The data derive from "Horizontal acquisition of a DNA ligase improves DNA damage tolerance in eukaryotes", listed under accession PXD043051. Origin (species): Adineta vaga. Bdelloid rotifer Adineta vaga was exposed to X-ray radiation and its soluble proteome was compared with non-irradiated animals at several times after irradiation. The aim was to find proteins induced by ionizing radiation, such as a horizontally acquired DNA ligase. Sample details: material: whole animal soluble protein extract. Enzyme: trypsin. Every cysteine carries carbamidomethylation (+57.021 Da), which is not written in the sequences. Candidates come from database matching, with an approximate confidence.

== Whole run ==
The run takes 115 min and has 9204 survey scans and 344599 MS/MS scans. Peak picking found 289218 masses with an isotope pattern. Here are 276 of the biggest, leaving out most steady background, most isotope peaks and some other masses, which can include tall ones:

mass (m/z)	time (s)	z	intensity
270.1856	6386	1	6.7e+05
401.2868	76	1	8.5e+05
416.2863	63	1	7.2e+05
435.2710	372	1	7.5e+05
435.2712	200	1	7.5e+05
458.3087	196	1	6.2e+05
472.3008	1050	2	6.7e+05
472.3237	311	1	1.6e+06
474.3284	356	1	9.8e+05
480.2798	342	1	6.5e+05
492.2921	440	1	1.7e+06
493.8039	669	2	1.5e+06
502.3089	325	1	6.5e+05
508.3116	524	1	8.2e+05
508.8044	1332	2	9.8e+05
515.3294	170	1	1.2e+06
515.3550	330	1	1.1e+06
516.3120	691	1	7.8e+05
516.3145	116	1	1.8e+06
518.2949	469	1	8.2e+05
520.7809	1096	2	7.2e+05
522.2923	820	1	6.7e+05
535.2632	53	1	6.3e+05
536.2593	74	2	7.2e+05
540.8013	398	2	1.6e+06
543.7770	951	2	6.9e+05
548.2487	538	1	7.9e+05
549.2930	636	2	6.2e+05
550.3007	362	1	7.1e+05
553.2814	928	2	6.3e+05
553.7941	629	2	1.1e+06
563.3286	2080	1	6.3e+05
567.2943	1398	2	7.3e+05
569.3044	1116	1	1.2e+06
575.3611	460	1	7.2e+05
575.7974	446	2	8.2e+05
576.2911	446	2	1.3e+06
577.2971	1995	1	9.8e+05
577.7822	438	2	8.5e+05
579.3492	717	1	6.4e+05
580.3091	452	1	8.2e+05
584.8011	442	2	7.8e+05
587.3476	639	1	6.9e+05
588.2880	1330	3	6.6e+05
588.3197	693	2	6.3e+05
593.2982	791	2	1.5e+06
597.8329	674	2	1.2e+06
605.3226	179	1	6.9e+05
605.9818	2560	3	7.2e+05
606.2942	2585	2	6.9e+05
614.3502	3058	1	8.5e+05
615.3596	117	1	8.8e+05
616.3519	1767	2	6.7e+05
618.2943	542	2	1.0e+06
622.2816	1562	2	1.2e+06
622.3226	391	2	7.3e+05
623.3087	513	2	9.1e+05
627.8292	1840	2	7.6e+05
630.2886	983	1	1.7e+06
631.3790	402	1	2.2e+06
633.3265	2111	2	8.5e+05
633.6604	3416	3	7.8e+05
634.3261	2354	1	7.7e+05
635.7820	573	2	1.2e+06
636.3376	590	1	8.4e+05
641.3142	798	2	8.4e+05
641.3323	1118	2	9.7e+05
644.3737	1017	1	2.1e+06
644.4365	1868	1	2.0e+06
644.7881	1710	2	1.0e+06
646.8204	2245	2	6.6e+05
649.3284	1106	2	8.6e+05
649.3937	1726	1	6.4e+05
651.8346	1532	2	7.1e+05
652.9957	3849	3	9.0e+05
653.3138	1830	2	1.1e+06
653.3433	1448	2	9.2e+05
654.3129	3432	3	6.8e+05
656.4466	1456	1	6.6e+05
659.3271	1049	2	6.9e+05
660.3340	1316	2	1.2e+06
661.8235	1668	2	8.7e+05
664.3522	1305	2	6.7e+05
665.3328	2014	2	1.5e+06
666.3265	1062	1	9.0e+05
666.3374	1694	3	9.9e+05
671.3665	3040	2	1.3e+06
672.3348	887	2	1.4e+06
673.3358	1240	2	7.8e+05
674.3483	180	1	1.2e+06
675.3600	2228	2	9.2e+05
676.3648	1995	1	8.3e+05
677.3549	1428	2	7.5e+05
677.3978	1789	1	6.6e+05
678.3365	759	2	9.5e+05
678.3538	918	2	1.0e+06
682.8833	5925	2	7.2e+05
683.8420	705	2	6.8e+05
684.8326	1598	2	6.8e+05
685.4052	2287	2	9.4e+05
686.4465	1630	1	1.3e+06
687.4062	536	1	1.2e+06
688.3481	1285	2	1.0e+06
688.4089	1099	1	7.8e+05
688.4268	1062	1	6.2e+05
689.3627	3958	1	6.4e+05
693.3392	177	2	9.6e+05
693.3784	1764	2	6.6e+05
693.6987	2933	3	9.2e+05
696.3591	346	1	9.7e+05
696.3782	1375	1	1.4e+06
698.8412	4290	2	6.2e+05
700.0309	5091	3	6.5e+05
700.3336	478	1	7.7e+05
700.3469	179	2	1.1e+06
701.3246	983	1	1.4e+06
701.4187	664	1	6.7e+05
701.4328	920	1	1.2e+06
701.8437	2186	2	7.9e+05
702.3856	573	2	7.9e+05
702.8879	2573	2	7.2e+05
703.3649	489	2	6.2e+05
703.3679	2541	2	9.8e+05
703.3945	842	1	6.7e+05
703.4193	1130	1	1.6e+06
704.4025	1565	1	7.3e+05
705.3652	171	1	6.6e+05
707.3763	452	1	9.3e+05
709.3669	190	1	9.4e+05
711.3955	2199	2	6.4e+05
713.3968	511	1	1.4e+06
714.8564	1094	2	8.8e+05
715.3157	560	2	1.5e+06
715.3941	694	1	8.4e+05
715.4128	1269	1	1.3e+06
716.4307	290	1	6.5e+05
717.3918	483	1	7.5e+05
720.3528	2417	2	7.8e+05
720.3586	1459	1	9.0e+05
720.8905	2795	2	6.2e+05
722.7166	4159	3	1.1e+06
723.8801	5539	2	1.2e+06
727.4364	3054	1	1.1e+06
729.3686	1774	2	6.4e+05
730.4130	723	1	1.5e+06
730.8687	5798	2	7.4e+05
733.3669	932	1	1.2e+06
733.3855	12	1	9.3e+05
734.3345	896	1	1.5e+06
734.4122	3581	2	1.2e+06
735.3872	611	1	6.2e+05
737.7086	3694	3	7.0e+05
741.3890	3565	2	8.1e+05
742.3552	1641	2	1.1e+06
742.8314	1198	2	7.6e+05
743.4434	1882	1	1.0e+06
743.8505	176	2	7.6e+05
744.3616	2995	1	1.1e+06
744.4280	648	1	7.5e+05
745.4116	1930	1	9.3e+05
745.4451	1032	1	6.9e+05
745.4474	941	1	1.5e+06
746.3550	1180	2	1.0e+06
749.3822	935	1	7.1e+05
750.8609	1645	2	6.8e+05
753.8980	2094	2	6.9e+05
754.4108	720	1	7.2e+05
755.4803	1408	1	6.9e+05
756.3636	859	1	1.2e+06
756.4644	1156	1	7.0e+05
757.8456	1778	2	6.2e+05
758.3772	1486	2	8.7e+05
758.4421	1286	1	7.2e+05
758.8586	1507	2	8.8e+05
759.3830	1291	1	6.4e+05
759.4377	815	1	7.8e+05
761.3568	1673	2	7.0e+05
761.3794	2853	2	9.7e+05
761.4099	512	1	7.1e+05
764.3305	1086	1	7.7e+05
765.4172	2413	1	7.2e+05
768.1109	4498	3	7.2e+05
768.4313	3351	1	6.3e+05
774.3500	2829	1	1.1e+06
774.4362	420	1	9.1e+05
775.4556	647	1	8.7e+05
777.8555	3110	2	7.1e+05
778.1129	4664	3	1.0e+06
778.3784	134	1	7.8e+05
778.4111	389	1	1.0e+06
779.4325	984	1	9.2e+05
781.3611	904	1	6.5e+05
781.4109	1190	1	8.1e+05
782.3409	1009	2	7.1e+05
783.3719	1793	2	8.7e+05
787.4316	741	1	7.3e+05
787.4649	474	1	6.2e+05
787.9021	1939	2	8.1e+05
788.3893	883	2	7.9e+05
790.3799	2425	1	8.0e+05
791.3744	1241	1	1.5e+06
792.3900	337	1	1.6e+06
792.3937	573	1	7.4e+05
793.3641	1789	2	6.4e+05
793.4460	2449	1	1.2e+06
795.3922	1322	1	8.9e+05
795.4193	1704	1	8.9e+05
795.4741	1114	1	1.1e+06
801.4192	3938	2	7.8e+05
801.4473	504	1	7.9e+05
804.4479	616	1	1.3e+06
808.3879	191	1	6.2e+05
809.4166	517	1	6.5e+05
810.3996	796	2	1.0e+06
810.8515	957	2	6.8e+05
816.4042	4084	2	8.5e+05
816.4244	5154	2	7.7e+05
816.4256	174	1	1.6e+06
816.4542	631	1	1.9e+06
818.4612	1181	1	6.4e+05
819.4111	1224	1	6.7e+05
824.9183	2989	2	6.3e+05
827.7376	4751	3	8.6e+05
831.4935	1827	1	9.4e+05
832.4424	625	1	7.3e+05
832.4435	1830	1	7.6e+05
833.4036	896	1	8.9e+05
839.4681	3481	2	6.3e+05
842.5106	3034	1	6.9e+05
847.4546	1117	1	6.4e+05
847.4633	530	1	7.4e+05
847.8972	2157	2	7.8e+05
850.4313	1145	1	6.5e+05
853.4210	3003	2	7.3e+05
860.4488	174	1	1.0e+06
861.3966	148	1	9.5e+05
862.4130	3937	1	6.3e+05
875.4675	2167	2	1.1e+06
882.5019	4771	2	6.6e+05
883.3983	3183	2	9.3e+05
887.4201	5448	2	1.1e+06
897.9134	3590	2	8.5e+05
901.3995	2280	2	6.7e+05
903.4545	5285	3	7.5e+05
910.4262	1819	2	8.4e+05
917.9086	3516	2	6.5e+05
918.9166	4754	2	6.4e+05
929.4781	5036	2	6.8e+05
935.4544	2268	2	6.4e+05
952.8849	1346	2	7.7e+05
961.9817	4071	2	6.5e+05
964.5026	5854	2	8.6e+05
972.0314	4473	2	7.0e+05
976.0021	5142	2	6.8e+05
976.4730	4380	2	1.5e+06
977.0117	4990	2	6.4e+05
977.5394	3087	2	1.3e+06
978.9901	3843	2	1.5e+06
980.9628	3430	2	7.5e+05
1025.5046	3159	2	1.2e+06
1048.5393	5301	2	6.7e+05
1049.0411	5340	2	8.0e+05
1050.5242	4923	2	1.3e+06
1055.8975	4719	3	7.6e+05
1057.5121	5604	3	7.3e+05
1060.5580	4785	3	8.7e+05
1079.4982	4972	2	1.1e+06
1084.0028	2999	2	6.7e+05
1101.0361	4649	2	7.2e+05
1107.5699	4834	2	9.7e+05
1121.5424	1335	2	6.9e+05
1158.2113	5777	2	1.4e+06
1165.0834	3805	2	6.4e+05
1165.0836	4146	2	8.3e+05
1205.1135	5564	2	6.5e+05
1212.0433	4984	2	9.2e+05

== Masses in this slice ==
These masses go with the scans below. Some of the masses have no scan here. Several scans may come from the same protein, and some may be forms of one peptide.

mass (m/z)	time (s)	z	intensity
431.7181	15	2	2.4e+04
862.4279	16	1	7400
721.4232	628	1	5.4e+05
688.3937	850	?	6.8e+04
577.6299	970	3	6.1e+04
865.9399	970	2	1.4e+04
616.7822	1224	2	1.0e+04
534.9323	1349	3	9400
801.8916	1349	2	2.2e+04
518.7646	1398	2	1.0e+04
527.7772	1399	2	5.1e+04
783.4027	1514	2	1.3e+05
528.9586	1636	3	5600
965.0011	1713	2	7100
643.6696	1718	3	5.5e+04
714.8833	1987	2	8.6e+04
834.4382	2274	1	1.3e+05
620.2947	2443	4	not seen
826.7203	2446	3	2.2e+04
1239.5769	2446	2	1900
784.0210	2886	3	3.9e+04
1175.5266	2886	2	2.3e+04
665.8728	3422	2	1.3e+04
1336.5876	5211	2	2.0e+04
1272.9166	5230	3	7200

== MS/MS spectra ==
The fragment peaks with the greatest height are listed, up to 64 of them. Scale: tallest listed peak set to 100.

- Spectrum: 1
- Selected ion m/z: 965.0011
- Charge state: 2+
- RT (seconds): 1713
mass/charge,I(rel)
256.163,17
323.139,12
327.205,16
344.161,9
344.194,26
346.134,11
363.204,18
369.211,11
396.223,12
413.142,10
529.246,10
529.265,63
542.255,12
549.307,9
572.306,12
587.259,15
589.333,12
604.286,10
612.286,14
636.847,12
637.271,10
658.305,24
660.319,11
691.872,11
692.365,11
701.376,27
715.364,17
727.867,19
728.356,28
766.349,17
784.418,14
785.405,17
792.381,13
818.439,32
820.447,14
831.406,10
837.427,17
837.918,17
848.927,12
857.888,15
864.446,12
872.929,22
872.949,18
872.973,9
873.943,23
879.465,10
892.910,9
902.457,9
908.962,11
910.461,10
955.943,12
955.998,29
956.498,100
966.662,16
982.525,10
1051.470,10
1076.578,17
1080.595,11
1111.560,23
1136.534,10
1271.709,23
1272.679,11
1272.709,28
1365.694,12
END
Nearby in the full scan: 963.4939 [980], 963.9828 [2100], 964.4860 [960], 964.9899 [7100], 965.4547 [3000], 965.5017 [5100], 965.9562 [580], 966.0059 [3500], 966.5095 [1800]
Peak annotations: 956.498 precursor-NH3²⁺, 529.265 b6, 818.439 y7, 955.998 precursor-H2O²⁺, 1272.709 y11 13C, 344.194 y3-H2O, 658.305 b7, 1111.560 b11, 1271.709 y11, 727.867 b14²⁺, 872.949 y16²⁺, 256.163 b3, 837.427 y15²⁺, 327.205 b4, 784.418 b15²⁺, 396.223 b5-H2O, 572.306 y5-NH3, 589.333 y5, 864.446 y16-NH3²⁺, 691.872 y12-H2O²⁺, 692.365 y12-NH3²⁺, 982.525 b10, 344.161 int TQN
Peptide: LAAASDEPVKETQNLQSK (confident)

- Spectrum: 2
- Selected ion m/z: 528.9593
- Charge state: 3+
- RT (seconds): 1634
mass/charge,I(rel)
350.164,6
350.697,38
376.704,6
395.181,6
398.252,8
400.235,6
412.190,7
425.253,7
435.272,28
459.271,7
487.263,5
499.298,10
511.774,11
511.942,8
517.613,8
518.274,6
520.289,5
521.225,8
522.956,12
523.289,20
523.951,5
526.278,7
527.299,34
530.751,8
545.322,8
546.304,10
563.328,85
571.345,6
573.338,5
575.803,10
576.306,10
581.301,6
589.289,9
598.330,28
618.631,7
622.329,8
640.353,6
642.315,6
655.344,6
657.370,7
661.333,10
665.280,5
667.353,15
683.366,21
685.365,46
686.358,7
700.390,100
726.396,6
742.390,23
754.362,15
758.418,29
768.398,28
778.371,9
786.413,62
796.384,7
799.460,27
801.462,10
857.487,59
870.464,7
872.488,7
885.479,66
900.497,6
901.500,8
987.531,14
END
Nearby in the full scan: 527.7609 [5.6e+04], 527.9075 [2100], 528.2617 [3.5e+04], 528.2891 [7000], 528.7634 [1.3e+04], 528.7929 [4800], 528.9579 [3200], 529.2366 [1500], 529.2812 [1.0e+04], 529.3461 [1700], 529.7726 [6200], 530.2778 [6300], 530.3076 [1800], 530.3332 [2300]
Peak annotations: 700.390 y5, 563.328 y4, 885.479 b8, 786.413 b7, 857.487 a8, 685.365 b6, 350.697 y5²⁺, 527.299 b4, 758.418 a7, 598.330 b5, 435.272 y3, 768.398 b7-H2O, 799.460 y6, 683.366 y5-NH3, 523.289 precursor-NH3³⁺, 667.353 b6-H2O, 987.531 y8, 522.956 precursor-H2O³⁺, 511.774 b9²⁺, 546.304 y4-NH3, 576.306 b10²⁺ 13C, 575.803 b10²⁺, 499.298 a4, 545.322 y4-H2O, 398.252 b3, 526.278 int HQFI, 657.370 a6, 581.301 b5-NH3, 400.235 y6²⁺, 900.497 y7
Peptide: RLQEASTVHQFIR (confident)

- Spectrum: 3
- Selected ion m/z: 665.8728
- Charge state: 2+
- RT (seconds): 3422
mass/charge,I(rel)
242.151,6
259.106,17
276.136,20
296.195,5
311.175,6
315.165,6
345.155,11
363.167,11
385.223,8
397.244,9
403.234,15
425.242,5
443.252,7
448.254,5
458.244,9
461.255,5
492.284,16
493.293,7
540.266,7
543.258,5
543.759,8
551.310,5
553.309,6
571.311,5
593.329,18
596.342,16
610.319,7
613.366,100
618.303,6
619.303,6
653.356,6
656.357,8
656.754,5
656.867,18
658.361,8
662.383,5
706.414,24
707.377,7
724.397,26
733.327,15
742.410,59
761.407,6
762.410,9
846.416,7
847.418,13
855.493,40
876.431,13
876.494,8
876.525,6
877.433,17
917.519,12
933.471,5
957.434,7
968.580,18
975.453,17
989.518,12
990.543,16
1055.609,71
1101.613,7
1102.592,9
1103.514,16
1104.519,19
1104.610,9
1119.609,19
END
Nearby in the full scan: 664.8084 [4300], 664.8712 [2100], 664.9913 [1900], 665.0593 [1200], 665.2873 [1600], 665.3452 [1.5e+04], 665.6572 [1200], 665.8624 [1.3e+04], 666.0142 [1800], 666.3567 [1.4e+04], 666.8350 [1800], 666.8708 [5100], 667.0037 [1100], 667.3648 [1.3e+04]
Peak annotations: no ion series assigned
Peptide: no confident match

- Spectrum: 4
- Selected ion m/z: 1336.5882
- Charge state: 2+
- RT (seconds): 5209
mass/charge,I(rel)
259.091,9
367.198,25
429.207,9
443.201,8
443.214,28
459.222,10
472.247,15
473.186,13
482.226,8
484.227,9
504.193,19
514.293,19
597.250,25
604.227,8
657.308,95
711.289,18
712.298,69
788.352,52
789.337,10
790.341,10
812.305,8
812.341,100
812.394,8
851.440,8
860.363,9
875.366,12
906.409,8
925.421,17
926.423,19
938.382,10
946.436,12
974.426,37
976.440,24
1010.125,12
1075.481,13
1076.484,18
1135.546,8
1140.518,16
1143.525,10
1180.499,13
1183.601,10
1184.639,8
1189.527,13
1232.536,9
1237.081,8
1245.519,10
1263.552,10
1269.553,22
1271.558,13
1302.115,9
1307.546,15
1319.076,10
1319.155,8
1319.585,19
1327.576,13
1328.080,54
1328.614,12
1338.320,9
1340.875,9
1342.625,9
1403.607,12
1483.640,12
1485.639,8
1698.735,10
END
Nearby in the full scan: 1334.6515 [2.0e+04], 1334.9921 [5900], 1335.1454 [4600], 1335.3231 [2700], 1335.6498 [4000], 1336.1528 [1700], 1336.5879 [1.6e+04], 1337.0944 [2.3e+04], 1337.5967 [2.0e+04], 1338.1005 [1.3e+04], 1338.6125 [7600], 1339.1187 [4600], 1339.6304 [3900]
Peak annotations: 812.341 y7, 657.308 b6, 712.298 y6 13C, 1328.080 precursor-NH3²⁺ 13C, 788.352 b7, 974.426 b8, 367.198 y3, 597.250 y5, 1269.553 y11, 926.423 y8 13C, 711.289 y6, 925.421 y8, 1140.518 y10, 1327.576 precursor-NH3²⁺, 946.436 a8, 1483.640 y13, 482.226 y4
Peptide: GLEEIDMWVN(deam)DVENTLTNDDYGK as its M+1 isotope (likely) / GLEEIDMWVNDVENTLTNDDYGK as its M+2 isotope (unlikely)

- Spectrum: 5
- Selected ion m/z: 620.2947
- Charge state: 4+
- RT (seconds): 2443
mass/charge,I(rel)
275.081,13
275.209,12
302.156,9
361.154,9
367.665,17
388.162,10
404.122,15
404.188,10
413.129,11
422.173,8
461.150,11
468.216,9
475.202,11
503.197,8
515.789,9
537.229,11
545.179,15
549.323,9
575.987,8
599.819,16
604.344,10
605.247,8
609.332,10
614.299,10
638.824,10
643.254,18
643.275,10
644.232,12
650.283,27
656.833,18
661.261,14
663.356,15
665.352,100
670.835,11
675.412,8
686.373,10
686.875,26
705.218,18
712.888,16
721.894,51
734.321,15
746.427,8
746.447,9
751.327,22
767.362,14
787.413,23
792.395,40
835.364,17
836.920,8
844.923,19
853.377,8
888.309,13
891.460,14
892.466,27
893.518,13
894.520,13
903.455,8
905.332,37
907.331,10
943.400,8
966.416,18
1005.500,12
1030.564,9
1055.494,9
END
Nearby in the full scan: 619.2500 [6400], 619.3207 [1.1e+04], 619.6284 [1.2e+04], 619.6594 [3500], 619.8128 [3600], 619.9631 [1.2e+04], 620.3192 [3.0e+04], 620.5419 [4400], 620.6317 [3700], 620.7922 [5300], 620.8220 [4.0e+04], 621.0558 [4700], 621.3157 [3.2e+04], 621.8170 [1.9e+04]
Peak annotations: 665.352 y12²⁺, 721.894 y13²⁺, 905.332 b8, 787.413 y14²⁺, 844.923 y15²⁺, 656.833 y12-NH3²⁺, 643.254 b6-H2O, 712.888 y13-H2O²⁺, 599.819 y11-NH3²⁺, 404.122 int CNE, 661.261 b6, 894.520 y8 13C, 275.081 int CN, 893.518 y8, 888.309 b8-NH3, 275.209 y2, 644.232 b6-NH3, 461.150 int CNEG, 475.202 b4, 515.789 y9²⁺, 746.447 y7, 361.154 b3, 1030.564 y9, 675.412 y6, 503.197 int VCNE
Peptide: TVCNEGEDMINQGHFASAEIKK (confident)

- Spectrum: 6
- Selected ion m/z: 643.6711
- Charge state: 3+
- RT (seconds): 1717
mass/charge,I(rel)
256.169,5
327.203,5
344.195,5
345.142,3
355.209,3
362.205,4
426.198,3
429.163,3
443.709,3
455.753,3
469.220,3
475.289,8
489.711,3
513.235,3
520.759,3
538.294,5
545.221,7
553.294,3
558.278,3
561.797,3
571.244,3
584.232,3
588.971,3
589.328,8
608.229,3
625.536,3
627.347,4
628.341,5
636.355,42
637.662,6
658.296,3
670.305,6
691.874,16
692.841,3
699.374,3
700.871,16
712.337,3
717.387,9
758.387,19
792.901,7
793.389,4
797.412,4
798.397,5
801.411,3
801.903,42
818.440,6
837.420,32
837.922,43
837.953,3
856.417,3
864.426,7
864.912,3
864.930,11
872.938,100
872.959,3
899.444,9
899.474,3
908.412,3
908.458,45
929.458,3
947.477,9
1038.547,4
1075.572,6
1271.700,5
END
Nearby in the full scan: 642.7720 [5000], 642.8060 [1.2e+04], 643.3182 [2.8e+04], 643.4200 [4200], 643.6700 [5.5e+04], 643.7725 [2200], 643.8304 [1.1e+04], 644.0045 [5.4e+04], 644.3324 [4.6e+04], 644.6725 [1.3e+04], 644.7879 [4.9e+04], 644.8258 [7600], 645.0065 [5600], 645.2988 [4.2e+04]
Same neutral mass as scan 1, in a different charge state and at about the same time. The peaks in common include that scan's b3, b4, b7, y5, y7, y11, y15²⁺ and y16²⁺.
Peak annotations: 872.938 y16²⁺, 908.458 y17²⁺, 837.922 y15²⁺ 13C, 801.903 y14²⁺, 636.355 y11²⁺, 837.420 y15²⁺, 758.387 y13²⁺, 691.874 y12-H2O²⁺, 700.871 y12²⁺, 864.930 y16-NH3²⁺ 13C, 717.387 y6, 947.477 y8, 899.444 y17-H2O²⁺, 589.328 y5, 475.289 y4, 792.901 y14-H2O²⁺, 864.426 y16-NH3²⁺, 818.440 y7, 1075.572 y9, 637.662 precursor-H2O³⁺, 344.195 y3-H2O, 538.294 y9²⁺, 1271.700 y11, 327.203 b4, 256.169 b3, 362.205 y3, 793.389 y14-NH3²⁺, 627.347 y11-H2O²⁺, 699.374 y6-H2O, 658.296 b7, 929.458 y8-H2O, 345.142 int AASD, 801.411 y7-NH3, 429.163 int SDEP
Peptide: LAAASDEPVKETQNLQSK (confident)

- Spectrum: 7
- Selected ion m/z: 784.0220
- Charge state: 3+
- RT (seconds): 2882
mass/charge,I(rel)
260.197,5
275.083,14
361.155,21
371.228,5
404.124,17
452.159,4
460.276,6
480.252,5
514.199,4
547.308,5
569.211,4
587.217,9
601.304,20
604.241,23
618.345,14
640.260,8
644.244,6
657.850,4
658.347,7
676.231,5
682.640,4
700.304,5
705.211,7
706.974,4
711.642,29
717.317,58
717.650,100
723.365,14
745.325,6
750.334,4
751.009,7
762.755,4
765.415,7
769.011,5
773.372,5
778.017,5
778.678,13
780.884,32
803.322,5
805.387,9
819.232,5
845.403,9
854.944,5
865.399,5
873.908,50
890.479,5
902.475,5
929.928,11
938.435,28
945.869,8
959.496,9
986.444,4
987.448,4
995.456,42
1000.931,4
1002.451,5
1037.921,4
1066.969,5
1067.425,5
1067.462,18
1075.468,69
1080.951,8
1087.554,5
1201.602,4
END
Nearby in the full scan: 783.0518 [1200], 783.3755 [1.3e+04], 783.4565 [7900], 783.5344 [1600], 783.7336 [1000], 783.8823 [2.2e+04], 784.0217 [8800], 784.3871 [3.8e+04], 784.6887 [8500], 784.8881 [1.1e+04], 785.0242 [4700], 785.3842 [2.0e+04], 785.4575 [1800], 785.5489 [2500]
Relative to scan 5, the neutral mass is about 128.11 Da lighter. Shared peaks include that scan's b3. Moved by the same mass, divided by the ion's charge: scan 5's y6 to 547.308 (y5 here), y7 to 618.345 (y6 here), y8 to 765.415 (y7 here), y9 to 902.475 (y8 here), y12²⁺ to 601.304 (y11²⁺ here).
Peak annotations: 717.650 y19³⁺ 13C, 1075.468 y19²⁺, 717.317 y19³⁺, 873.908 y16²⁺, 995.456 y18²⁺, 780.884 y14²⁺, 938.435 y17²⁺, 604.241 b5, 361.155 b3, 601.304 y11²⁺, 404.124 int CNE, 275.083 int CN, 618.345 y6, 723.365 y13²⁺, 929.928 y17-NH3²⁺, 959.496 y9, 845.403 y15²⁺, 587.217 b5-NH3, 765.415 y7, 460.276 y4, 865.399 y16-NH3²⁺, 902.475 y8, 480.252 y9²⁺, 547.308 y5, 778.017 precursor-H2O³⁺, 371.228 y3-H2O, 260.197 y2, 1087.554 y10, 750.334 y20³⁺, 1201.602 y11, 657.850 y12²⁺, 986.444 y18-H2O²⁺
Peptide: TVCNEGEDMINQGHFASAEIK (confident)

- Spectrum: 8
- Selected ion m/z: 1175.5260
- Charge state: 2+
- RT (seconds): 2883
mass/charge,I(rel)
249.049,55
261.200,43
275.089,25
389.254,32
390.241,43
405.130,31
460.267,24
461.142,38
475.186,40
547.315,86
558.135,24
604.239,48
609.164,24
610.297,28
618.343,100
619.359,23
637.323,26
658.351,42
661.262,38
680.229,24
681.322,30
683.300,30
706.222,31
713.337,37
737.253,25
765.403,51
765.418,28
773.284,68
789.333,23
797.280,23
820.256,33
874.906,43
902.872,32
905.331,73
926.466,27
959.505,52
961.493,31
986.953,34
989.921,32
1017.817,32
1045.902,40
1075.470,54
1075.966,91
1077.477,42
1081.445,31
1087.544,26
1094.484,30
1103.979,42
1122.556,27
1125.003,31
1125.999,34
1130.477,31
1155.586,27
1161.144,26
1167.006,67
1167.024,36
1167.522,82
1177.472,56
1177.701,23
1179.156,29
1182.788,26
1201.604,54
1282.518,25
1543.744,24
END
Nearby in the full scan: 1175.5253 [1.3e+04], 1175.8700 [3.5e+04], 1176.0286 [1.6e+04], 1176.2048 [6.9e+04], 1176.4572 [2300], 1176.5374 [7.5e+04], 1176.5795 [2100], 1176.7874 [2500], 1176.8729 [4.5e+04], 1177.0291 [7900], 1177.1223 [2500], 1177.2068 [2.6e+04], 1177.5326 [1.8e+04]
Same neutral mass as scan 7, at another charge and at about the same time. Shared peaks include that scan's b5, y5, y6, y7, y9, y10, y11 and y19²⁺.
Peak annotations: 618.343 y6, 1075.966 y19²⁺ 13C, 547.315 y5, 905.331 b8, 773.284 b7-NH3, 1167.006 precursor-NH3²⁺, 1201.604 y11, 1075.470 y19²⁺, 959.505 y9, 604.239 b5, 661.262 b6, 461.142 int CNEG, 986.953 y18-NH3²⁺, 1125.003 y20²⁺, 765.418 y7, 1087.544 y10, 1543.744 y14-NH3
Peptide: TVCNEGEDMINQGHFASAEIK (confident)

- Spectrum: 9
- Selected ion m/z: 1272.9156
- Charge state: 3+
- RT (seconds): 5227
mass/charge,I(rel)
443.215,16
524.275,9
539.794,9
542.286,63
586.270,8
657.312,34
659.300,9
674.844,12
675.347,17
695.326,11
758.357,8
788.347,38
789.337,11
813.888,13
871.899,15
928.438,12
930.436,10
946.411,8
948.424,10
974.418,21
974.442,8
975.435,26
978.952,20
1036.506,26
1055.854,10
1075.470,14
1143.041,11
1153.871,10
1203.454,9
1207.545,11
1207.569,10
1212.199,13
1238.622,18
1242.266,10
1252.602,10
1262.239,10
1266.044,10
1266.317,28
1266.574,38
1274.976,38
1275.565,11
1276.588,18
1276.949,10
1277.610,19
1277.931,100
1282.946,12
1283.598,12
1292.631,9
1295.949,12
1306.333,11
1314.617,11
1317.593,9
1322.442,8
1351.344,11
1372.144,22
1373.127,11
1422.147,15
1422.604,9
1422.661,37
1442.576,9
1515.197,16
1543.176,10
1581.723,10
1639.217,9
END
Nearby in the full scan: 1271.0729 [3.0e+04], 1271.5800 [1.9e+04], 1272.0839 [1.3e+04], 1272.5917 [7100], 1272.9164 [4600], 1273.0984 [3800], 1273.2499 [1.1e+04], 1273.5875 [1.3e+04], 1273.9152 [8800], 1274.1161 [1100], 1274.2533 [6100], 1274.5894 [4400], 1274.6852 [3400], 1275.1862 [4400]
Peak annotations: 542.286 b5, 788.347 b7, 1266.574 precursor-H2O³⁺, 657.312 b6, 1372.144 y24²⁺, 974.418 b8, 978.952 y17²⁺, 675.347 y12²⁺ 13C, 813.888 y14²⁺, 928.438 y16²⁺, 674.844 y12²⁺, 1143.041 y20²⁺, 1314.617 y23²⁺, 1207.569 y21²⁺, 524.275 b5-H2O
Peptide: GLEEIDMWVN(deam)DVENTLTNDDYGKDMTSVQNLQK as its M+1 isotope (likely) / GLEEIDMWVNDVENTLTNDDYGKDMTSVQNLQK as its M+2 isotope (unlikely)

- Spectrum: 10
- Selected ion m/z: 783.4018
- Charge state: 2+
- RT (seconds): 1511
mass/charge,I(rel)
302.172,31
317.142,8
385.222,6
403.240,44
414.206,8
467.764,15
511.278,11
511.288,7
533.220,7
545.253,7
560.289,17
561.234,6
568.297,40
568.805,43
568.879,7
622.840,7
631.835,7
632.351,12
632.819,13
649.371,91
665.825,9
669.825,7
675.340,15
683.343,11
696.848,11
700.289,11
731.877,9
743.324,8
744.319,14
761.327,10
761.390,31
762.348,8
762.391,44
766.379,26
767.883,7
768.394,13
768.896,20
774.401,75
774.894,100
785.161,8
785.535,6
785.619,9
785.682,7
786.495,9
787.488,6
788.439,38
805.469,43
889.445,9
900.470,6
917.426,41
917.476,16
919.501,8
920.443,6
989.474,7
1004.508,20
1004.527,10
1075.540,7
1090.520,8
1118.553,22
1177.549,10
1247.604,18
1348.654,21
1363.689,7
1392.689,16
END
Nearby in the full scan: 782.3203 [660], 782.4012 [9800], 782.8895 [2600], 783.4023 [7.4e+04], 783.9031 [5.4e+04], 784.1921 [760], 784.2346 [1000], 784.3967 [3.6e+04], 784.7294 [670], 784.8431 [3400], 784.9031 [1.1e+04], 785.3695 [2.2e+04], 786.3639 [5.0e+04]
Peak annotations: 774.894 precursor-NH3²⁺, 649.371 y5, 774.401 precursor-H2O²⁺, 403.240 y6²⁺, 805.469 y6, 917.426 b8, 568.297 y9²⁺, 788.439 y6-NH3, 302.172 b3, 1118.553 y9-NH3, 1348.654 y11-NH3, 1004.508 y8-NH3, 1247.604 y10-NH3, 917.476 y7-NH3, 467.764 y7²⁺, 744.319 b7-NH3, 632.819 y10²⁺, 632.351 y5-NH3, 511.278 y8²⁺, 683.343 y11²⁺, 1177.549 b10, 761.327 b7, 889.445 a8, 743.324 b7-H2O, 545.253 b5
Peptide: SLTENSERPYITR (confident)

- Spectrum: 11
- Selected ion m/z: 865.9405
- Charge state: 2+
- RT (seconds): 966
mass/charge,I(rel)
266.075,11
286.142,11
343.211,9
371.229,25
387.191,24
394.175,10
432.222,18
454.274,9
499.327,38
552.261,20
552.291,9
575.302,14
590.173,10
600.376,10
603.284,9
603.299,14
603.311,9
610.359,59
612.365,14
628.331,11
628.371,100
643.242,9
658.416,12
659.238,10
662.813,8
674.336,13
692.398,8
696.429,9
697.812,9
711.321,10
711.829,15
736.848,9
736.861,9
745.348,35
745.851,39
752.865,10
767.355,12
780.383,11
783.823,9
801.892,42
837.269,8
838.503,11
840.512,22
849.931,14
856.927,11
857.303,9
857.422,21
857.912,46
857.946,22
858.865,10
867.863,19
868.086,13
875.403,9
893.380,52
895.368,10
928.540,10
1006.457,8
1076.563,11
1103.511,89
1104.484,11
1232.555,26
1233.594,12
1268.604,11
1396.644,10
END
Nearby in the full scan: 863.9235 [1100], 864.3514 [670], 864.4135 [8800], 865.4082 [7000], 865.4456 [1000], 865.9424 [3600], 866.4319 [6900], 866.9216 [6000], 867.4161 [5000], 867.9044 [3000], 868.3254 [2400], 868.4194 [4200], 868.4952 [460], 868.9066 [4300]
Peak annotations: 628.371 b5, 1103.511 y9, 610.359 b5-H2O, 893.380 y7, 801.892 y13²⁺, 745.851 y12²⁺ 13C, 499.327 b4, 745.348 y12²⁺, 1232.555 y10, 371.229 b3, 857.422 precursor-NH3²⁺, 552.261 y9²⁺, 432.222 y3, 856.927 precursor-H2O²⁺, 838.503 b7, 600.376 a5, 454.274 b8-H2O²⁺, 736.848 y12-NH3²⁺, 1006.457 y8
Peptide: KIEKEPISMNEQER (confident)

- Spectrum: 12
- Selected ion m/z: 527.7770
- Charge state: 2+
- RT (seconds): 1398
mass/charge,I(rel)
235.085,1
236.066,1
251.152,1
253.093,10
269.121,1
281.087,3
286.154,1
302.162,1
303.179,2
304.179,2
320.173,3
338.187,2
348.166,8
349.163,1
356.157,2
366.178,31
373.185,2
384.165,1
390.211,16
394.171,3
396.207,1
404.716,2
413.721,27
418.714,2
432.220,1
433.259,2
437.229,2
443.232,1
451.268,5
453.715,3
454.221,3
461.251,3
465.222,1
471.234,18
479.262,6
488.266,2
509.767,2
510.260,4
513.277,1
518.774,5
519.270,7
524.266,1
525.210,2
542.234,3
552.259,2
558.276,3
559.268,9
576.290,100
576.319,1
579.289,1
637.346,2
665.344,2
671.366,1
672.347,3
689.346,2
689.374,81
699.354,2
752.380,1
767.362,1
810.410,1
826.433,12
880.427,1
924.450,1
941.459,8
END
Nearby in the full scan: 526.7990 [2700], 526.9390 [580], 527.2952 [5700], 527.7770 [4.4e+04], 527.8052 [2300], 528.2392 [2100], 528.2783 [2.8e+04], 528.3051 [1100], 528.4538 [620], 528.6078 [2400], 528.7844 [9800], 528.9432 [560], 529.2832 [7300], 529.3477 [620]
Peak annotations: 576.290 y4, 689.374 y5, 366.178 b3, 413.721 y6²⁺, 471.234 y7²⁺, 390.211 y3, 826.433 y6, 253.093 int DH, 559.268 y4-NH3, 941.459 y7, 348.166 b3-H2O, 479.262 b4, 518.774 precursor-H2O²⁺, 451.268 a4, 558.276 y4-H2O, 672.347 y5-NH3, 461.251 b4-H2O, 637.346 a5, 552.259 int DHLW, 404.716 y6-H2O²⁺, 665.344 b5, 373.185 y3-NH3, 303.179 y2, 338.187 a3, 437.229 int HLW, 880.427 b7, 524.266 int HLWS, 251.152 int HL, 752.380 b6, 671.366 y5-H2O, 286.154 y2-NH3
Peptide: LDHLWSQR (confident)

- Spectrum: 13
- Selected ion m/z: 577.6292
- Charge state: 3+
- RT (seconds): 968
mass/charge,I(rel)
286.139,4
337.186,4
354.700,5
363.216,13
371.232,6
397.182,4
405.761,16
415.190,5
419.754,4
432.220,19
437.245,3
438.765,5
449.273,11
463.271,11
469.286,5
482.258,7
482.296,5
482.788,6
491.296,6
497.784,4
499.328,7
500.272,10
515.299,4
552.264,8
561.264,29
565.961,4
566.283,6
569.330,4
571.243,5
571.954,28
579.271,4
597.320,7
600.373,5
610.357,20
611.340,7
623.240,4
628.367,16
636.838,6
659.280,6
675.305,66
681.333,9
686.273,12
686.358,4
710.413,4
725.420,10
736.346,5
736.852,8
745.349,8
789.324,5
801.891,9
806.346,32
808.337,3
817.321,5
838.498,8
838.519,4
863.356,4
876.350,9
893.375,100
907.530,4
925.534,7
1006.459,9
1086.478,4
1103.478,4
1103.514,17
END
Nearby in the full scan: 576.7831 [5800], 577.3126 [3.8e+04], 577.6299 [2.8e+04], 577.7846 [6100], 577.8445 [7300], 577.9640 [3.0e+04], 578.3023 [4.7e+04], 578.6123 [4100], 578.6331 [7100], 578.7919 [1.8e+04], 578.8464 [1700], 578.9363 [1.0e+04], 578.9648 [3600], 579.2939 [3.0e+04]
The same neutral mass as scan 11, in a different charge state and at about the same time. Recurring here: scan 11's b7, y3, y7, y8, y9, y9²⁺, y12²⁺ and y13²⁺.
Peak annotations: 893.375 y7, 675.305 y5, 806.346 y6, 561.264 y4, 571.954 precursor-NH3³⁺, 610.357 b5-H2O, 432.220 y3, 1103.514 y9, 628.367 b5, 363.216 b6²⁺, 463.271 b8²⁺, 725.420 b6, 500.272 int IEKE, 801.891 y13²⁺, 876.350 y7-NH3, 1006.459 y8, 736.852 y12-H2O²⁺ 13C, 552.264 y9²⁺, 745.349 y12²⁺, 838.498 b7, 611.340 b5-NH3, 499.328 b4, 925.534 b8, 371.232 b3, 415.190 y3-NH3, 600.373 a5, 736.346 y12-H2O²⁺, 482.296 b4-NH3, 789.324 y6-NH3, 354.700 b6-NH3²⁺, 1086.478 y9-NH3, 419.754 b7²⁺, 907.530 b8-H2O
Peptide: KIEKEPISMNEQER (confident)

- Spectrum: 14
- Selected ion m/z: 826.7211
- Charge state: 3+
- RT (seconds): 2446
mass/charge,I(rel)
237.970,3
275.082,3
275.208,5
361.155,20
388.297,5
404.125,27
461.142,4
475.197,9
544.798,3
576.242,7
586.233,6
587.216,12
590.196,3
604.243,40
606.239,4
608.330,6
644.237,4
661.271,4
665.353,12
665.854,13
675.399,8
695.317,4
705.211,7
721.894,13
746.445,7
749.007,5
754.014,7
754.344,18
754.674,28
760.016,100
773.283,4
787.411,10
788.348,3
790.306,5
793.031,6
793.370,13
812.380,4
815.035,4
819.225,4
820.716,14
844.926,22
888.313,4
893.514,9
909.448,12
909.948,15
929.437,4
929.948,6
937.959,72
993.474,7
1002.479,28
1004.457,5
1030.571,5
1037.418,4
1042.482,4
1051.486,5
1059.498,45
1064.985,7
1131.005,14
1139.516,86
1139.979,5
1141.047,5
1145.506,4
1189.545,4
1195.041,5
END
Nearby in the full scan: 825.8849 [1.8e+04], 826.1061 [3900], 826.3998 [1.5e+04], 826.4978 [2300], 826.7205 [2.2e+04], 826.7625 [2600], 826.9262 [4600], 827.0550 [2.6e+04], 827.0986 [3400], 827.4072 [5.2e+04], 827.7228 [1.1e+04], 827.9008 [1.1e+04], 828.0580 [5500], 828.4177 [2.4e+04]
The same neutral mass as scan 5, at another charge and at about the same time. The peaks in common include scan 5's y6, y7, y8, y9, y12²⁺, y13²⁺, y14²⁺ and y15²⁺.
Peak annotations: 760.016 y20³⁺, 1139.516 y20²⁺, 937.959 y17²⁺, 1059.498 y19²⁺, 604.243 b5, 1002.479 y18²⁺, 404.125 int CNE, 844.926 y15²⁺, 361.155 b3, 909.948 y16²⁺ 13C, 820.716 precursor-H2O³⁺, 1131.005 y20-NH3²⁺, 721.894 y13²⁺, 665.854 y12²⁺ 13C, 665.353 y12²⁺, 587.216 b5-NH3, 909.448 y16²⁺, 787.411 y14²⁺, 475.197 b4, 893.514 y8, 675.399 y6, 993.474 y18-H2O²⁺, 746.445 y7, 608.330 y11²⁺, 586.233 b5-H2O, 790.306 b7, 275.208 y2, 388.297 y3, 1030.571 y9, 1037.418 b19-NH3²⁺, 661.271 b6, 888.313 b8-NH3, 929.437 y17-NH3²⁺, 773.283 b7-NH3, 644.237 b6-NH3, 275.082 int CN
Peptide: TVCNEGEDMINQGHFASAEIKK (confident)

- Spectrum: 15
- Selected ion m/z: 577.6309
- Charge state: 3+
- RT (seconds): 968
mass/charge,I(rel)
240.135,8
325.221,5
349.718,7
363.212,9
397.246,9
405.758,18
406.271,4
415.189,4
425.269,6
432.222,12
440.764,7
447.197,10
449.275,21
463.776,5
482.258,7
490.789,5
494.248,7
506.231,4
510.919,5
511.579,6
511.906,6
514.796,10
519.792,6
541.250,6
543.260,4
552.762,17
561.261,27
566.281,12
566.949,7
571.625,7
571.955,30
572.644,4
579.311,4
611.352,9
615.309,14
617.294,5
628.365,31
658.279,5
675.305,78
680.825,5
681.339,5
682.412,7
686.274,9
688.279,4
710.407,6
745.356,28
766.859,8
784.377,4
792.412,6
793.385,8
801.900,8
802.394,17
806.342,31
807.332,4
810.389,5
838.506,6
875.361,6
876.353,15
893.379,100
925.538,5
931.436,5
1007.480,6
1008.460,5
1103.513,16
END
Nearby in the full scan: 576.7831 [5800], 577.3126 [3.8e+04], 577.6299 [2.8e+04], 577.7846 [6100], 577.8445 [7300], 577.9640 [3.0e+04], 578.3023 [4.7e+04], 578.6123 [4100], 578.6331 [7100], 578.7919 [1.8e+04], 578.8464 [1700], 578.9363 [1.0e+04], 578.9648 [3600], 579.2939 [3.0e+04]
The same neutral mass as scan 11, in a different charge state and at about the same time. The peaks in common include that scan's b5, b7, y3, y7, y9, y12²⁺ and y13²⁺.
Peak annotations: 893.379 y7, 675.305 y5, 628.365 b5, 806.342 y6, 571.955 precursor-NH3³⁺, 745.356 y12²⁺, 561.261 y4, 1103.513 y9, 876.353 y7-NH3, 432.222 y3, 447.197 y7²⁺, 363.212 b6²⁺, 611.352 b5-NH3, 793.385 y13-NH3²⁺, 801.900 y13²⁺, 571.625 precursor-H2O³⁺, 519.792 b9-H2O²⁺, 838.506 b7, 875.361 y7-H2O, 658.279 y5-NH3, 680.825 y11²⁺, 925.538 b8, 543.260 y4-H2O, 415.189 y3-NH3
Peptide: KIEKEPISMNEQER (confident)

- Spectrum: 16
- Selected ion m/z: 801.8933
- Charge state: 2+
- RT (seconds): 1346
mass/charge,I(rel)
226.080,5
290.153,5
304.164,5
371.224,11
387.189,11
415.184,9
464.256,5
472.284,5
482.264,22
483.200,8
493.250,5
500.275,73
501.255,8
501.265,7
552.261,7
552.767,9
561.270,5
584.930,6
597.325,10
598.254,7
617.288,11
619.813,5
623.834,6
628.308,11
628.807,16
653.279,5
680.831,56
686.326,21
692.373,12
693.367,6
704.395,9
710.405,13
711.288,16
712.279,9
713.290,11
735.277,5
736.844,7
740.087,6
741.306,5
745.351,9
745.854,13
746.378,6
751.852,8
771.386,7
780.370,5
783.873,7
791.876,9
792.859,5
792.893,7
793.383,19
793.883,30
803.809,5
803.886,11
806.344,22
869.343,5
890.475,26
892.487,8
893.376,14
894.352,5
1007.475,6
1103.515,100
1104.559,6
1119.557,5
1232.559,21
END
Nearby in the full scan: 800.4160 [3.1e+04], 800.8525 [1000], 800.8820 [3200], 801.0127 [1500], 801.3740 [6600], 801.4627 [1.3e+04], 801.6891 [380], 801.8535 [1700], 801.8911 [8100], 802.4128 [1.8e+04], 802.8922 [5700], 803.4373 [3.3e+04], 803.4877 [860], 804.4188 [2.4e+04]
Relative to scan 13, this peptide measures about 128.09 Da lighter. Recurring here: that scan's y4, y6, y7, y9, y9²⁺ and y12²⁺. Shifted by that mass: that scan's b5 to 500.275 (b4 here), b6 to 597.325 (b5 here), b7 to 710.405 (b6 here).
Peak annotations: 1103.515 y9, 500.275 b4, 680.831 y11²⁺, 793.883 precursor-NH3²⁺ 13C, 482.264 b4-H2O, 806.344 y6, 1232.559 y10, 793.383 precursor-NH3²⁺, 893.376 y7, 745.854 y12²⁺ 13C, 710.405 b6, 387.189 int EKE, 371.224 b3, 597.325 b5, 745.351 y12²⁺, 736.844 y12-NH3²⁺, 792.893 precursor-H2O²⁺, 552.261 y9²⁺, 561.270 y4, 304.164 y2
Peptide: IEKEPISMNEQER (confident)

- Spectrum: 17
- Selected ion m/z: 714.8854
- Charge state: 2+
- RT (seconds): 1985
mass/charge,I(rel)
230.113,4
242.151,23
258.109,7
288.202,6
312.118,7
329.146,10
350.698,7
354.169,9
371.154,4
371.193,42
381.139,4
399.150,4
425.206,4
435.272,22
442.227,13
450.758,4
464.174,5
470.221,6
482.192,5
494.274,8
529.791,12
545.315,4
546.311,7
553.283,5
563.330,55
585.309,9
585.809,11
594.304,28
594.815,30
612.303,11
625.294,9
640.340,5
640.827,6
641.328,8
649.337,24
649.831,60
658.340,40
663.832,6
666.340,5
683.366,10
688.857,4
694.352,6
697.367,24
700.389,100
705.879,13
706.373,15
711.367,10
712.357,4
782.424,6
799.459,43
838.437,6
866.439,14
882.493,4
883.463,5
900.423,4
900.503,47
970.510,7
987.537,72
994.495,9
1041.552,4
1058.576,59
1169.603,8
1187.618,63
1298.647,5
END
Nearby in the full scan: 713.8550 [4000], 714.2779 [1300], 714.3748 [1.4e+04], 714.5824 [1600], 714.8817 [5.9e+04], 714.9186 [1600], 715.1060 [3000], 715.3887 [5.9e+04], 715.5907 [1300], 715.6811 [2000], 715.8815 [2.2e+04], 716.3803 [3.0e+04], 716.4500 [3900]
Compared with scan 2, the neutral mass is about 156.10 Da lighter. Recurring here: that scan's y3, y4, y5, y6, y7 and y8. Shifted by that mass: scan 2's b3 to 242.151 (b2 here), b4 to 371.193 (b3 here), b5 to 442.227 (b4 here).
Peak annotations: 700.389 y5, 987.537 y8, 1187.618 y10, 649.831 y11-NH3²⁺, 1058.576 y9, 563.330 y4, 900.503 y7, 799.459 y6, 371.193 b3, 658.340 y11²⁺, 594.304 y10²⁺, 649.337 y11-H2O²⁺, 242.151 b2, 435.272 y3, 706.373 precursor-NH3²⁺, 866.439 b8, 442.227 b4, 705.879 precursor-H2O²⁺, 529.791 y9²⁺, 585.809 y10-H2O²⁺ 13C, 612.303 b6-H2O, 329.146 int QEA, 683.366 y5-NH3, 711.367 b7-H2O, 585.309 y10-H2O²⁺, 994.495 b9, 354.169 b3-NH3, 494.274 y8²⁺, 1169.603 y10-H2O, 970.510 y8-NH3, 546.311 y4-NH3, 258.109 int QE, 838.437 a8, 782.424 y6-NH3, 288.202 y2, 1298.647 y11-NH3, 425.206 b4-NH3, 1041.552 y9-NH3, 545.315 y4-H2O, 882.493 y7-H2O, 712.357 b7-NH3, 230.113 int QE-CO, 450.758 y7²⁺
Peptide: LQEASTVHQFIR (confident)

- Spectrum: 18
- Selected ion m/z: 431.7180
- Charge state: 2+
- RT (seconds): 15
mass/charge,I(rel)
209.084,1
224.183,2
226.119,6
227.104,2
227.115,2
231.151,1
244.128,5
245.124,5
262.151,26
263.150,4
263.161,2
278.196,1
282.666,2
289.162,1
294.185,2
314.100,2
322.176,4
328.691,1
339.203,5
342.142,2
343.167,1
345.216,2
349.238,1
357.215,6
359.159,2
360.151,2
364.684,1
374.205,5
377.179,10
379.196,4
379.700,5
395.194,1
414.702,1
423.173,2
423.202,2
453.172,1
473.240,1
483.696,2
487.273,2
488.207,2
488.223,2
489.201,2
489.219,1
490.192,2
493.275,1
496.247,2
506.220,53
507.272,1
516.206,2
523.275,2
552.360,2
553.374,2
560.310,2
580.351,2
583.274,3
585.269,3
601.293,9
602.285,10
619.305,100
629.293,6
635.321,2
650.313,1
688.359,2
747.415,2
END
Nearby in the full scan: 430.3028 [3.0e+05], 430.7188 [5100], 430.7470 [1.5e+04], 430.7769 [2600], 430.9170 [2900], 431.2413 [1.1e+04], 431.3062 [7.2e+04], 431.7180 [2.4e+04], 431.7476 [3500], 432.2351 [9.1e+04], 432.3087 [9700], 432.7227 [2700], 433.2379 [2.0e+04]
Peak annotations: 619.305 y5, 506.220 y4, 262.151 y2, 602.285 y5-NH3, 377.179 y3, 601.293 b5, 226.119 b2-H2O, 357.215 b3, 374.205 y6²⁺, 244.128 b2, 245.124 y2-NH3, 339.203 b3-H2O, 583.274 b5-H2O, 360.151 y3-NH3, 489.201 y4-NH3, 227.104 b2-NH3, 423.202 precursor-NH3²⁺, 488.207 y4-H2O
Peptide: DKLEDSR (probable)

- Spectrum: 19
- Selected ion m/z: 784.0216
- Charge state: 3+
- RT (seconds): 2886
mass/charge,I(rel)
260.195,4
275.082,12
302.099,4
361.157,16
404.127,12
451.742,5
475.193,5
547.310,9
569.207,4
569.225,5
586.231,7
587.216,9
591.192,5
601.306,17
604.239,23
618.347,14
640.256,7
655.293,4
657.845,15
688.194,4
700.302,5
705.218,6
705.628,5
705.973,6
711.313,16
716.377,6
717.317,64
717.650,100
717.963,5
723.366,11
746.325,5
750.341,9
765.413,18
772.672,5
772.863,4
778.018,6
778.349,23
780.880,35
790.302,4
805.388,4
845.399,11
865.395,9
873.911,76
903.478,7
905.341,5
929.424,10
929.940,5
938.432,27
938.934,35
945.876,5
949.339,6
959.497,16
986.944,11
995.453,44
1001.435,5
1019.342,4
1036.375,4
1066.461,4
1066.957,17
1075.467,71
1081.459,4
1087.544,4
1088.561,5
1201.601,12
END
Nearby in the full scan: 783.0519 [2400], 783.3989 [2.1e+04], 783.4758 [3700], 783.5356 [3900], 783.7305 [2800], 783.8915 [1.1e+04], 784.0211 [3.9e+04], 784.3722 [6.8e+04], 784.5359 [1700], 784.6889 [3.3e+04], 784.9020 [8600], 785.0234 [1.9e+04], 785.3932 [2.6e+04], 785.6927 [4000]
The same precursor as scan 7 and at about the same time. Shared peaks include that scan's y14²⁺, y15²⁺, y16²⁺, y17²⁺, y18²⁺, y19²⁺, y19³⁺ and y20³⁺.
Peak annotations: 717.650 y19³⁺ 13C, 873.911 y16²⁺, 1075.467 y19²⁺, 717.317 y19³⁺, 995.453 y18²⁺, 780.880 y14²⁺, 938.934 y17²⁺ 13C, 938.432 y17²⁺, 778.349 precursor-NH3³⁺, 604.239 b5, 765.413 y7, 601.306 y11²⁺, 1066.957 y19-NH3²⁺, 361.157 b3, 959.497 y9, 657.845 y12²⁺, 618.347 y6, 404.127 int CNE, 1201.601 y11, 275.082 int CN, 845.399 y15²⁺, 723.366 y13²⁺, 986.944 y18-NH3²⁺, 929.424 y17-H2O²⁺, 547.310 y5, 750.341 y20³⁺, 865.395 y16-NH3²⁺, 587.216 b5-NH3, 586.231 b5-H2O, 778.018 precursor-H2O³⁺, 905.341 b8, 475.193 b4, 451.742 y8²⁺, 1019.342 b9-NH3, 790.302 b7, 302.099 int GED, 1066.461 y19-H2O²⁺, 1036.375 b9, 260.195 y2, 1087.544 y10
Peptide: TVCNEGEDMINQGHFASAEIK (confident)

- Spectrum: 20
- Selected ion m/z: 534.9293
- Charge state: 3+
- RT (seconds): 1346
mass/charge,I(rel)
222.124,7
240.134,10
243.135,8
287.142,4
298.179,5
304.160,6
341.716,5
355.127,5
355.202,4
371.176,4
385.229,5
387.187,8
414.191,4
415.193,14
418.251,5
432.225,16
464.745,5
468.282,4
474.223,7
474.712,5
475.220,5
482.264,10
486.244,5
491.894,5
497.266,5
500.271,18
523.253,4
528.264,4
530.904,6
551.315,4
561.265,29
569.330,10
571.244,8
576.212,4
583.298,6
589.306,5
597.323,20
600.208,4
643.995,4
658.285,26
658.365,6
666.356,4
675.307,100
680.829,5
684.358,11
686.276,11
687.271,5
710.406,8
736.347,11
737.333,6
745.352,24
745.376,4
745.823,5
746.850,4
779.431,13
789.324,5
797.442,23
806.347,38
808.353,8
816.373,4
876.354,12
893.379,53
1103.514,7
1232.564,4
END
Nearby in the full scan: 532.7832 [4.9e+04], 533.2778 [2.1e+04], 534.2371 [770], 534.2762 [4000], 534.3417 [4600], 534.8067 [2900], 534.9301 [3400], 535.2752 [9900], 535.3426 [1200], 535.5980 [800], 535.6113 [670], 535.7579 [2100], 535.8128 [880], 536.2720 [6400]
The same neutral mass as scan 16, at another charge and at about the same time. Recurring here: scan 16's y2, y4, y6, y7, y9, y10, y11²⁺ and y12²⁺.
Peak annotations: 675.307 y5, 893.379 y7, 806.347 y6, 561.265 y4, 658.285 y5-NH3, 745.352 y12²⁺, 797.442 b7, 597.323 b5, 500.271 b4, 432.225 y3, 415.193 y3-NH3, 779.431 b7-H2O, 876.354 y7-NH3, 736.347 y12-H2O²⁺, 482.264 b4-H2O, 569.330 a5, 387.187 int EKE, 710.406 b6, 243.135 b2, 1103.514 y9, 304.160 y2, 680.829 y11²⁺, 298.179 int PIS, 789.324 y6-NH3, 464.745 b8²⁺, 468.282 int KEPI, 1232.564 y10
Peptide: IEKEPISMNEQER (confident)

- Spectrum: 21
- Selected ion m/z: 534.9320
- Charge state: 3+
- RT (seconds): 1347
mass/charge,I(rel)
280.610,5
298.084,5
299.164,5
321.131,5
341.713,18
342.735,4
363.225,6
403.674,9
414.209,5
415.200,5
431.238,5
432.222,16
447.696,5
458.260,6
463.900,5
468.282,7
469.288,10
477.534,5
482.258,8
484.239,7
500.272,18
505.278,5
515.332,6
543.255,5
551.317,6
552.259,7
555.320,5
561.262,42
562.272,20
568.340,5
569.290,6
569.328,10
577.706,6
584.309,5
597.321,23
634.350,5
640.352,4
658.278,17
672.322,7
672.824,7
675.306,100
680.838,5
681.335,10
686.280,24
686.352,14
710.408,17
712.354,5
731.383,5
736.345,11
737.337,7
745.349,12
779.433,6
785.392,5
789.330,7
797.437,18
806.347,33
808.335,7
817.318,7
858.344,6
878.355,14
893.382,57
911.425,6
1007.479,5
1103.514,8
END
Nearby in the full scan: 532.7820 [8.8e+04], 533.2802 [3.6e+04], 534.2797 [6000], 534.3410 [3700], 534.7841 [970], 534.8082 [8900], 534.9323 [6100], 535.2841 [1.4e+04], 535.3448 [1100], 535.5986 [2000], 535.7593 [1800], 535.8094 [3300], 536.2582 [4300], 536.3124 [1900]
Same neutral mass as scan 16, in a different charge state and at about the same time. The peaks in common include scan 16's b6, y4, y6, y7, y9, y9²⁺, y11²⁺ and y12²⁺.
Peak annotations: 675.306 y5, 893.382 y7, 561.262 y4, 806.347 y6, 597.321 b5, 500.272 b4, 797.437 b7, 658.278 y5-NH3, 710.408 b6, 432.222 y3, 745.349 y12²⁺, 736.345 y12-H2O²⁺, 569.328 a5, 403.674 y6²⁺, 482.258 b4-H2O, 1103.514 y9, 468.282 int KEPI, 484.239 int EKEP, 672.824 y11-NH3²⁺ 13C, 789.330 y6-NH3, 552.259 y9²⁺, 672.322 y11-NH3²⁺, 779.433 b7-H2O, 414.209 y3-H2O, 415.200 y3-NH3, 543.255 y4-H2O, 299.164 b5²⁺, 680.838 y11²⁺
Peptide: IEKEPISMNEQER (confident)

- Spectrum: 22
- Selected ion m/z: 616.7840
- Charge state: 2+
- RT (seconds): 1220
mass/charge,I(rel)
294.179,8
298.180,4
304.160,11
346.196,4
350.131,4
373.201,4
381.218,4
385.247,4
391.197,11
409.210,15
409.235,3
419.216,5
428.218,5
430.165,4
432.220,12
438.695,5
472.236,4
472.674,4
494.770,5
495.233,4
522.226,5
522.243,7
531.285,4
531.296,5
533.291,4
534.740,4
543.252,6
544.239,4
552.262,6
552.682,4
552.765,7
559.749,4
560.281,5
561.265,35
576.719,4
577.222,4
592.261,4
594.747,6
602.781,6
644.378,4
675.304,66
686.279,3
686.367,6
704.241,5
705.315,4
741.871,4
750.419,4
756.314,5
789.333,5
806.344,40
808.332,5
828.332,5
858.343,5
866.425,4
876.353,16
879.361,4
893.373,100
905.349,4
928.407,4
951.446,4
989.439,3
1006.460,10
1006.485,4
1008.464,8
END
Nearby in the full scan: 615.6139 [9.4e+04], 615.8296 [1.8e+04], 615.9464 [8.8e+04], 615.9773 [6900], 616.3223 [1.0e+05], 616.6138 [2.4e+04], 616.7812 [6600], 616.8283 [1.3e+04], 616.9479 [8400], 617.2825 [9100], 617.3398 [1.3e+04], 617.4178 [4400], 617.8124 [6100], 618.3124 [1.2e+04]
Against scan 20, this peptide measures about 370.21 Da lighter. Shared peaks include scan 20's y2, y3, y4, y5, y6 and y7.
Peak annotations: 893.373 y7, 675.304 y5, 806.344 y6, 561.265 y4, 876.353 y7-NH3, 409.210 b4-H2O, 432.220 y3, 304.160 y2, 1006.460 y8, 552.765 y9²⁺ 13C, 543.252 y4-H2O, 552.262 y9²⁺, 544.239 y4-NH3, 989.439 y8-NH3
Peptide: EPISMNEQER (confident)

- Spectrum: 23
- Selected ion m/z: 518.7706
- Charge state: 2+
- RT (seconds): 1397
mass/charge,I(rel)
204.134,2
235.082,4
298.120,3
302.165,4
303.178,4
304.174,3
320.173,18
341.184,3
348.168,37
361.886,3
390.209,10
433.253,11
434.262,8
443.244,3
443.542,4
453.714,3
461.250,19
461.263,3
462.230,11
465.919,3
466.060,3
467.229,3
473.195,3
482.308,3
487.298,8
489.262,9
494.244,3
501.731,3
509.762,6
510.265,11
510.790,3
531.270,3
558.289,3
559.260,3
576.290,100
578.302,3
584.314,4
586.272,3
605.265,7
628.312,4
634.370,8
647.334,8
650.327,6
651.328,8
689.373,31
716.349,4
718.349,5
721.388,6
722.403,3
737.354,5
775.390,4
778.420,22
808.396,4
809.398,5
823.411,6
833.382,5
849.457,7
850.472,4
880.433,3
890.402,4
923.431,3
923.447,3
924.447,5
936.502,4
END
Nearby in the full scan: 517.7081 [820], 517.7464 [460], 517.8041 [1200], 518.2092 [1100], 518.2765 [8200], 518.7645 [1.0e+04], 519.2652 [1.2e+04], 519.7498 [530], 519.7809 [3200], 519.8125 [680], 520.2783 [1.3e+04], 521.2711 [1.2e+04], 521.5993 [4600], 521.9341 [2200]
Against scan 12, this peptide measures about 18.01 Da lighter. Shared peaks include that scan's y2, y3, y4 and y5. Moved by the same mass, divided by the ion's charge: scan 12's b3 to 348.168, b4 to 461.250, b5 to 647.334, y7 to 923.447, y7²⁺ to 462.230.
Peak annotations: 576.290 y4, 348.168 b3, 689.373 y5, 461.250 b4, 320.173 a3, 462.230 y7²⁺, 433.253 a4, 390.209 y3, 647.334 b5, 509.762 precursor-H2O²⁺, 809.398 y6-NH3, 716.349 b6-H2O, 303.178 y2, 235.082 int D(-h2o)H, 559.260 y4-NH3, 453.714 y7-NH3²⁺, 443.244 b4-H2O, 923.447 y7
Peptide: LD(-h2o)HLWSQR (probable)

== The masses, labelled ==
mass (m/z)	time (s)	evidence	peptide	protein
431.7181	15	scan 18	DKLEDSR	Spectrin alpha chain (A0A813WB21)
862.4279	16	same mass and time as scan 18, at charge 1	DKLEDSR	Spectrin alpha chain (A0A813WB21)
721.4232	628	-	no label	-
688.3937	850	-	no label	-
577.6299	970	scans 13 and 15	KIEKEPISMNEQER	a variant or close relative of Spectrin alpha chain (A0A813WB21)
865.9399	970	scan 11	KIEKEPISMNEQER	a variant or close relative of Spectrin alpha chain (A0A813WB21)
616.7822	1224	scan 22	EPISMNEQER	a variant or close relative of Spectrin alpha chain (A0A813WB21)
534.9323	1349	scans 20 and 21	IEKEPISMNEQER	a variant or close relative of Spectrin alpha chain (A0A813WB21)
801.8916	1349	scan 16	IEKEPISMNEQER	a variant or close relative of Spectrin alpha chain (A0A813WB21)
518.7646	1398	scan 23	LD(-h2o)HLWSQR	a variant or close relative of Spectrin alpha chain (A0A813WB21)
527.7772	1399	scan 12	LDHLWSQR	a variant or close relative of Spectrin alpha chain (A0A813WB21)
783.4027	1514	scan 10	SLTENSERPYITR	a variant or close relative of Spectrin alpha chain (A0A813WB21)
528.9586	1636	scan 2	RLQEASTVHQFIR	a variant or close relative of Spectrin alpha chain (A0A813WB21)
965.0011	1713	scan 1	LAAASDEPVKETQNLQSK	a variant or close relative of Spectrin alpha chain (A0A813WB21)
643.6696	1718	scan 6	LAAASDEPVKETQNLQSK	a variant or close relative of Spectrin alpha chain (A0A813WB21)
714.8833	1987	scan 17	LQEASTVHQFIR	a variant or close relative of Spectrin alpha chain (A0A813WB21)
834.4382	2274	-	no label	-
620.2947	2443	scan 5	TVCNEGEDMINQGHFASAEIKK	a variant or close relative of Spectrin alpha chain (A0A813WB21)
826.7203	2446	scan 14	TVCNEGEDMINQGHFASAEIKK	a variant or close relative of Spectrin alpha chain (A0A813WB21)
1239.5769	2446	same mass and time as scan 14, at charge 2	TVCNEGEDMINQGHFASAEIKK	a variant or close relative of Spectrin alpha chain (A0A813WB21)
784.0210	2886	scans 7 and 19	TVCNEGEDMINQGHFASAEIK	a variant or close relative of Spectrin alpha chain (A0A813WB21)
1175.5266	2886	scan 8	TVCNEGEDMINQGHFASAEIK	a variant or close relative of Spectrin alpha chain (A0A813WB21)
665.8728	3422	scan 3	no label	-
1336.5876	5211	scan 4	GLEEIDMWVN(deam)DVENTLTNDDYGK as its M+1 isotope (uncertain)	a variant or close relative of Spectrin alpha chain (A0A813WB21)
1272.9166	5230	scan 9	GLEEIDMWVN(deam)DVENTLTNDDYGKDMTSVQNLQK as its M+1 isotope (uncertain)	a variant or close relative of Spectrin alpha chain (A0A813WB21)

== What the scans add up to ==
- Scans 1, 2, 4, 5, 6, 7, 8, 9, 10, 11, 12, 13, 14, 15, 16, 17, 18, 19, 20, 21, 22 and 23: 13 peptides of Spectrin alpha chain (EDS130_LOCUS7387, A0A813WB21, Adineta ricciae) or of its close relatives.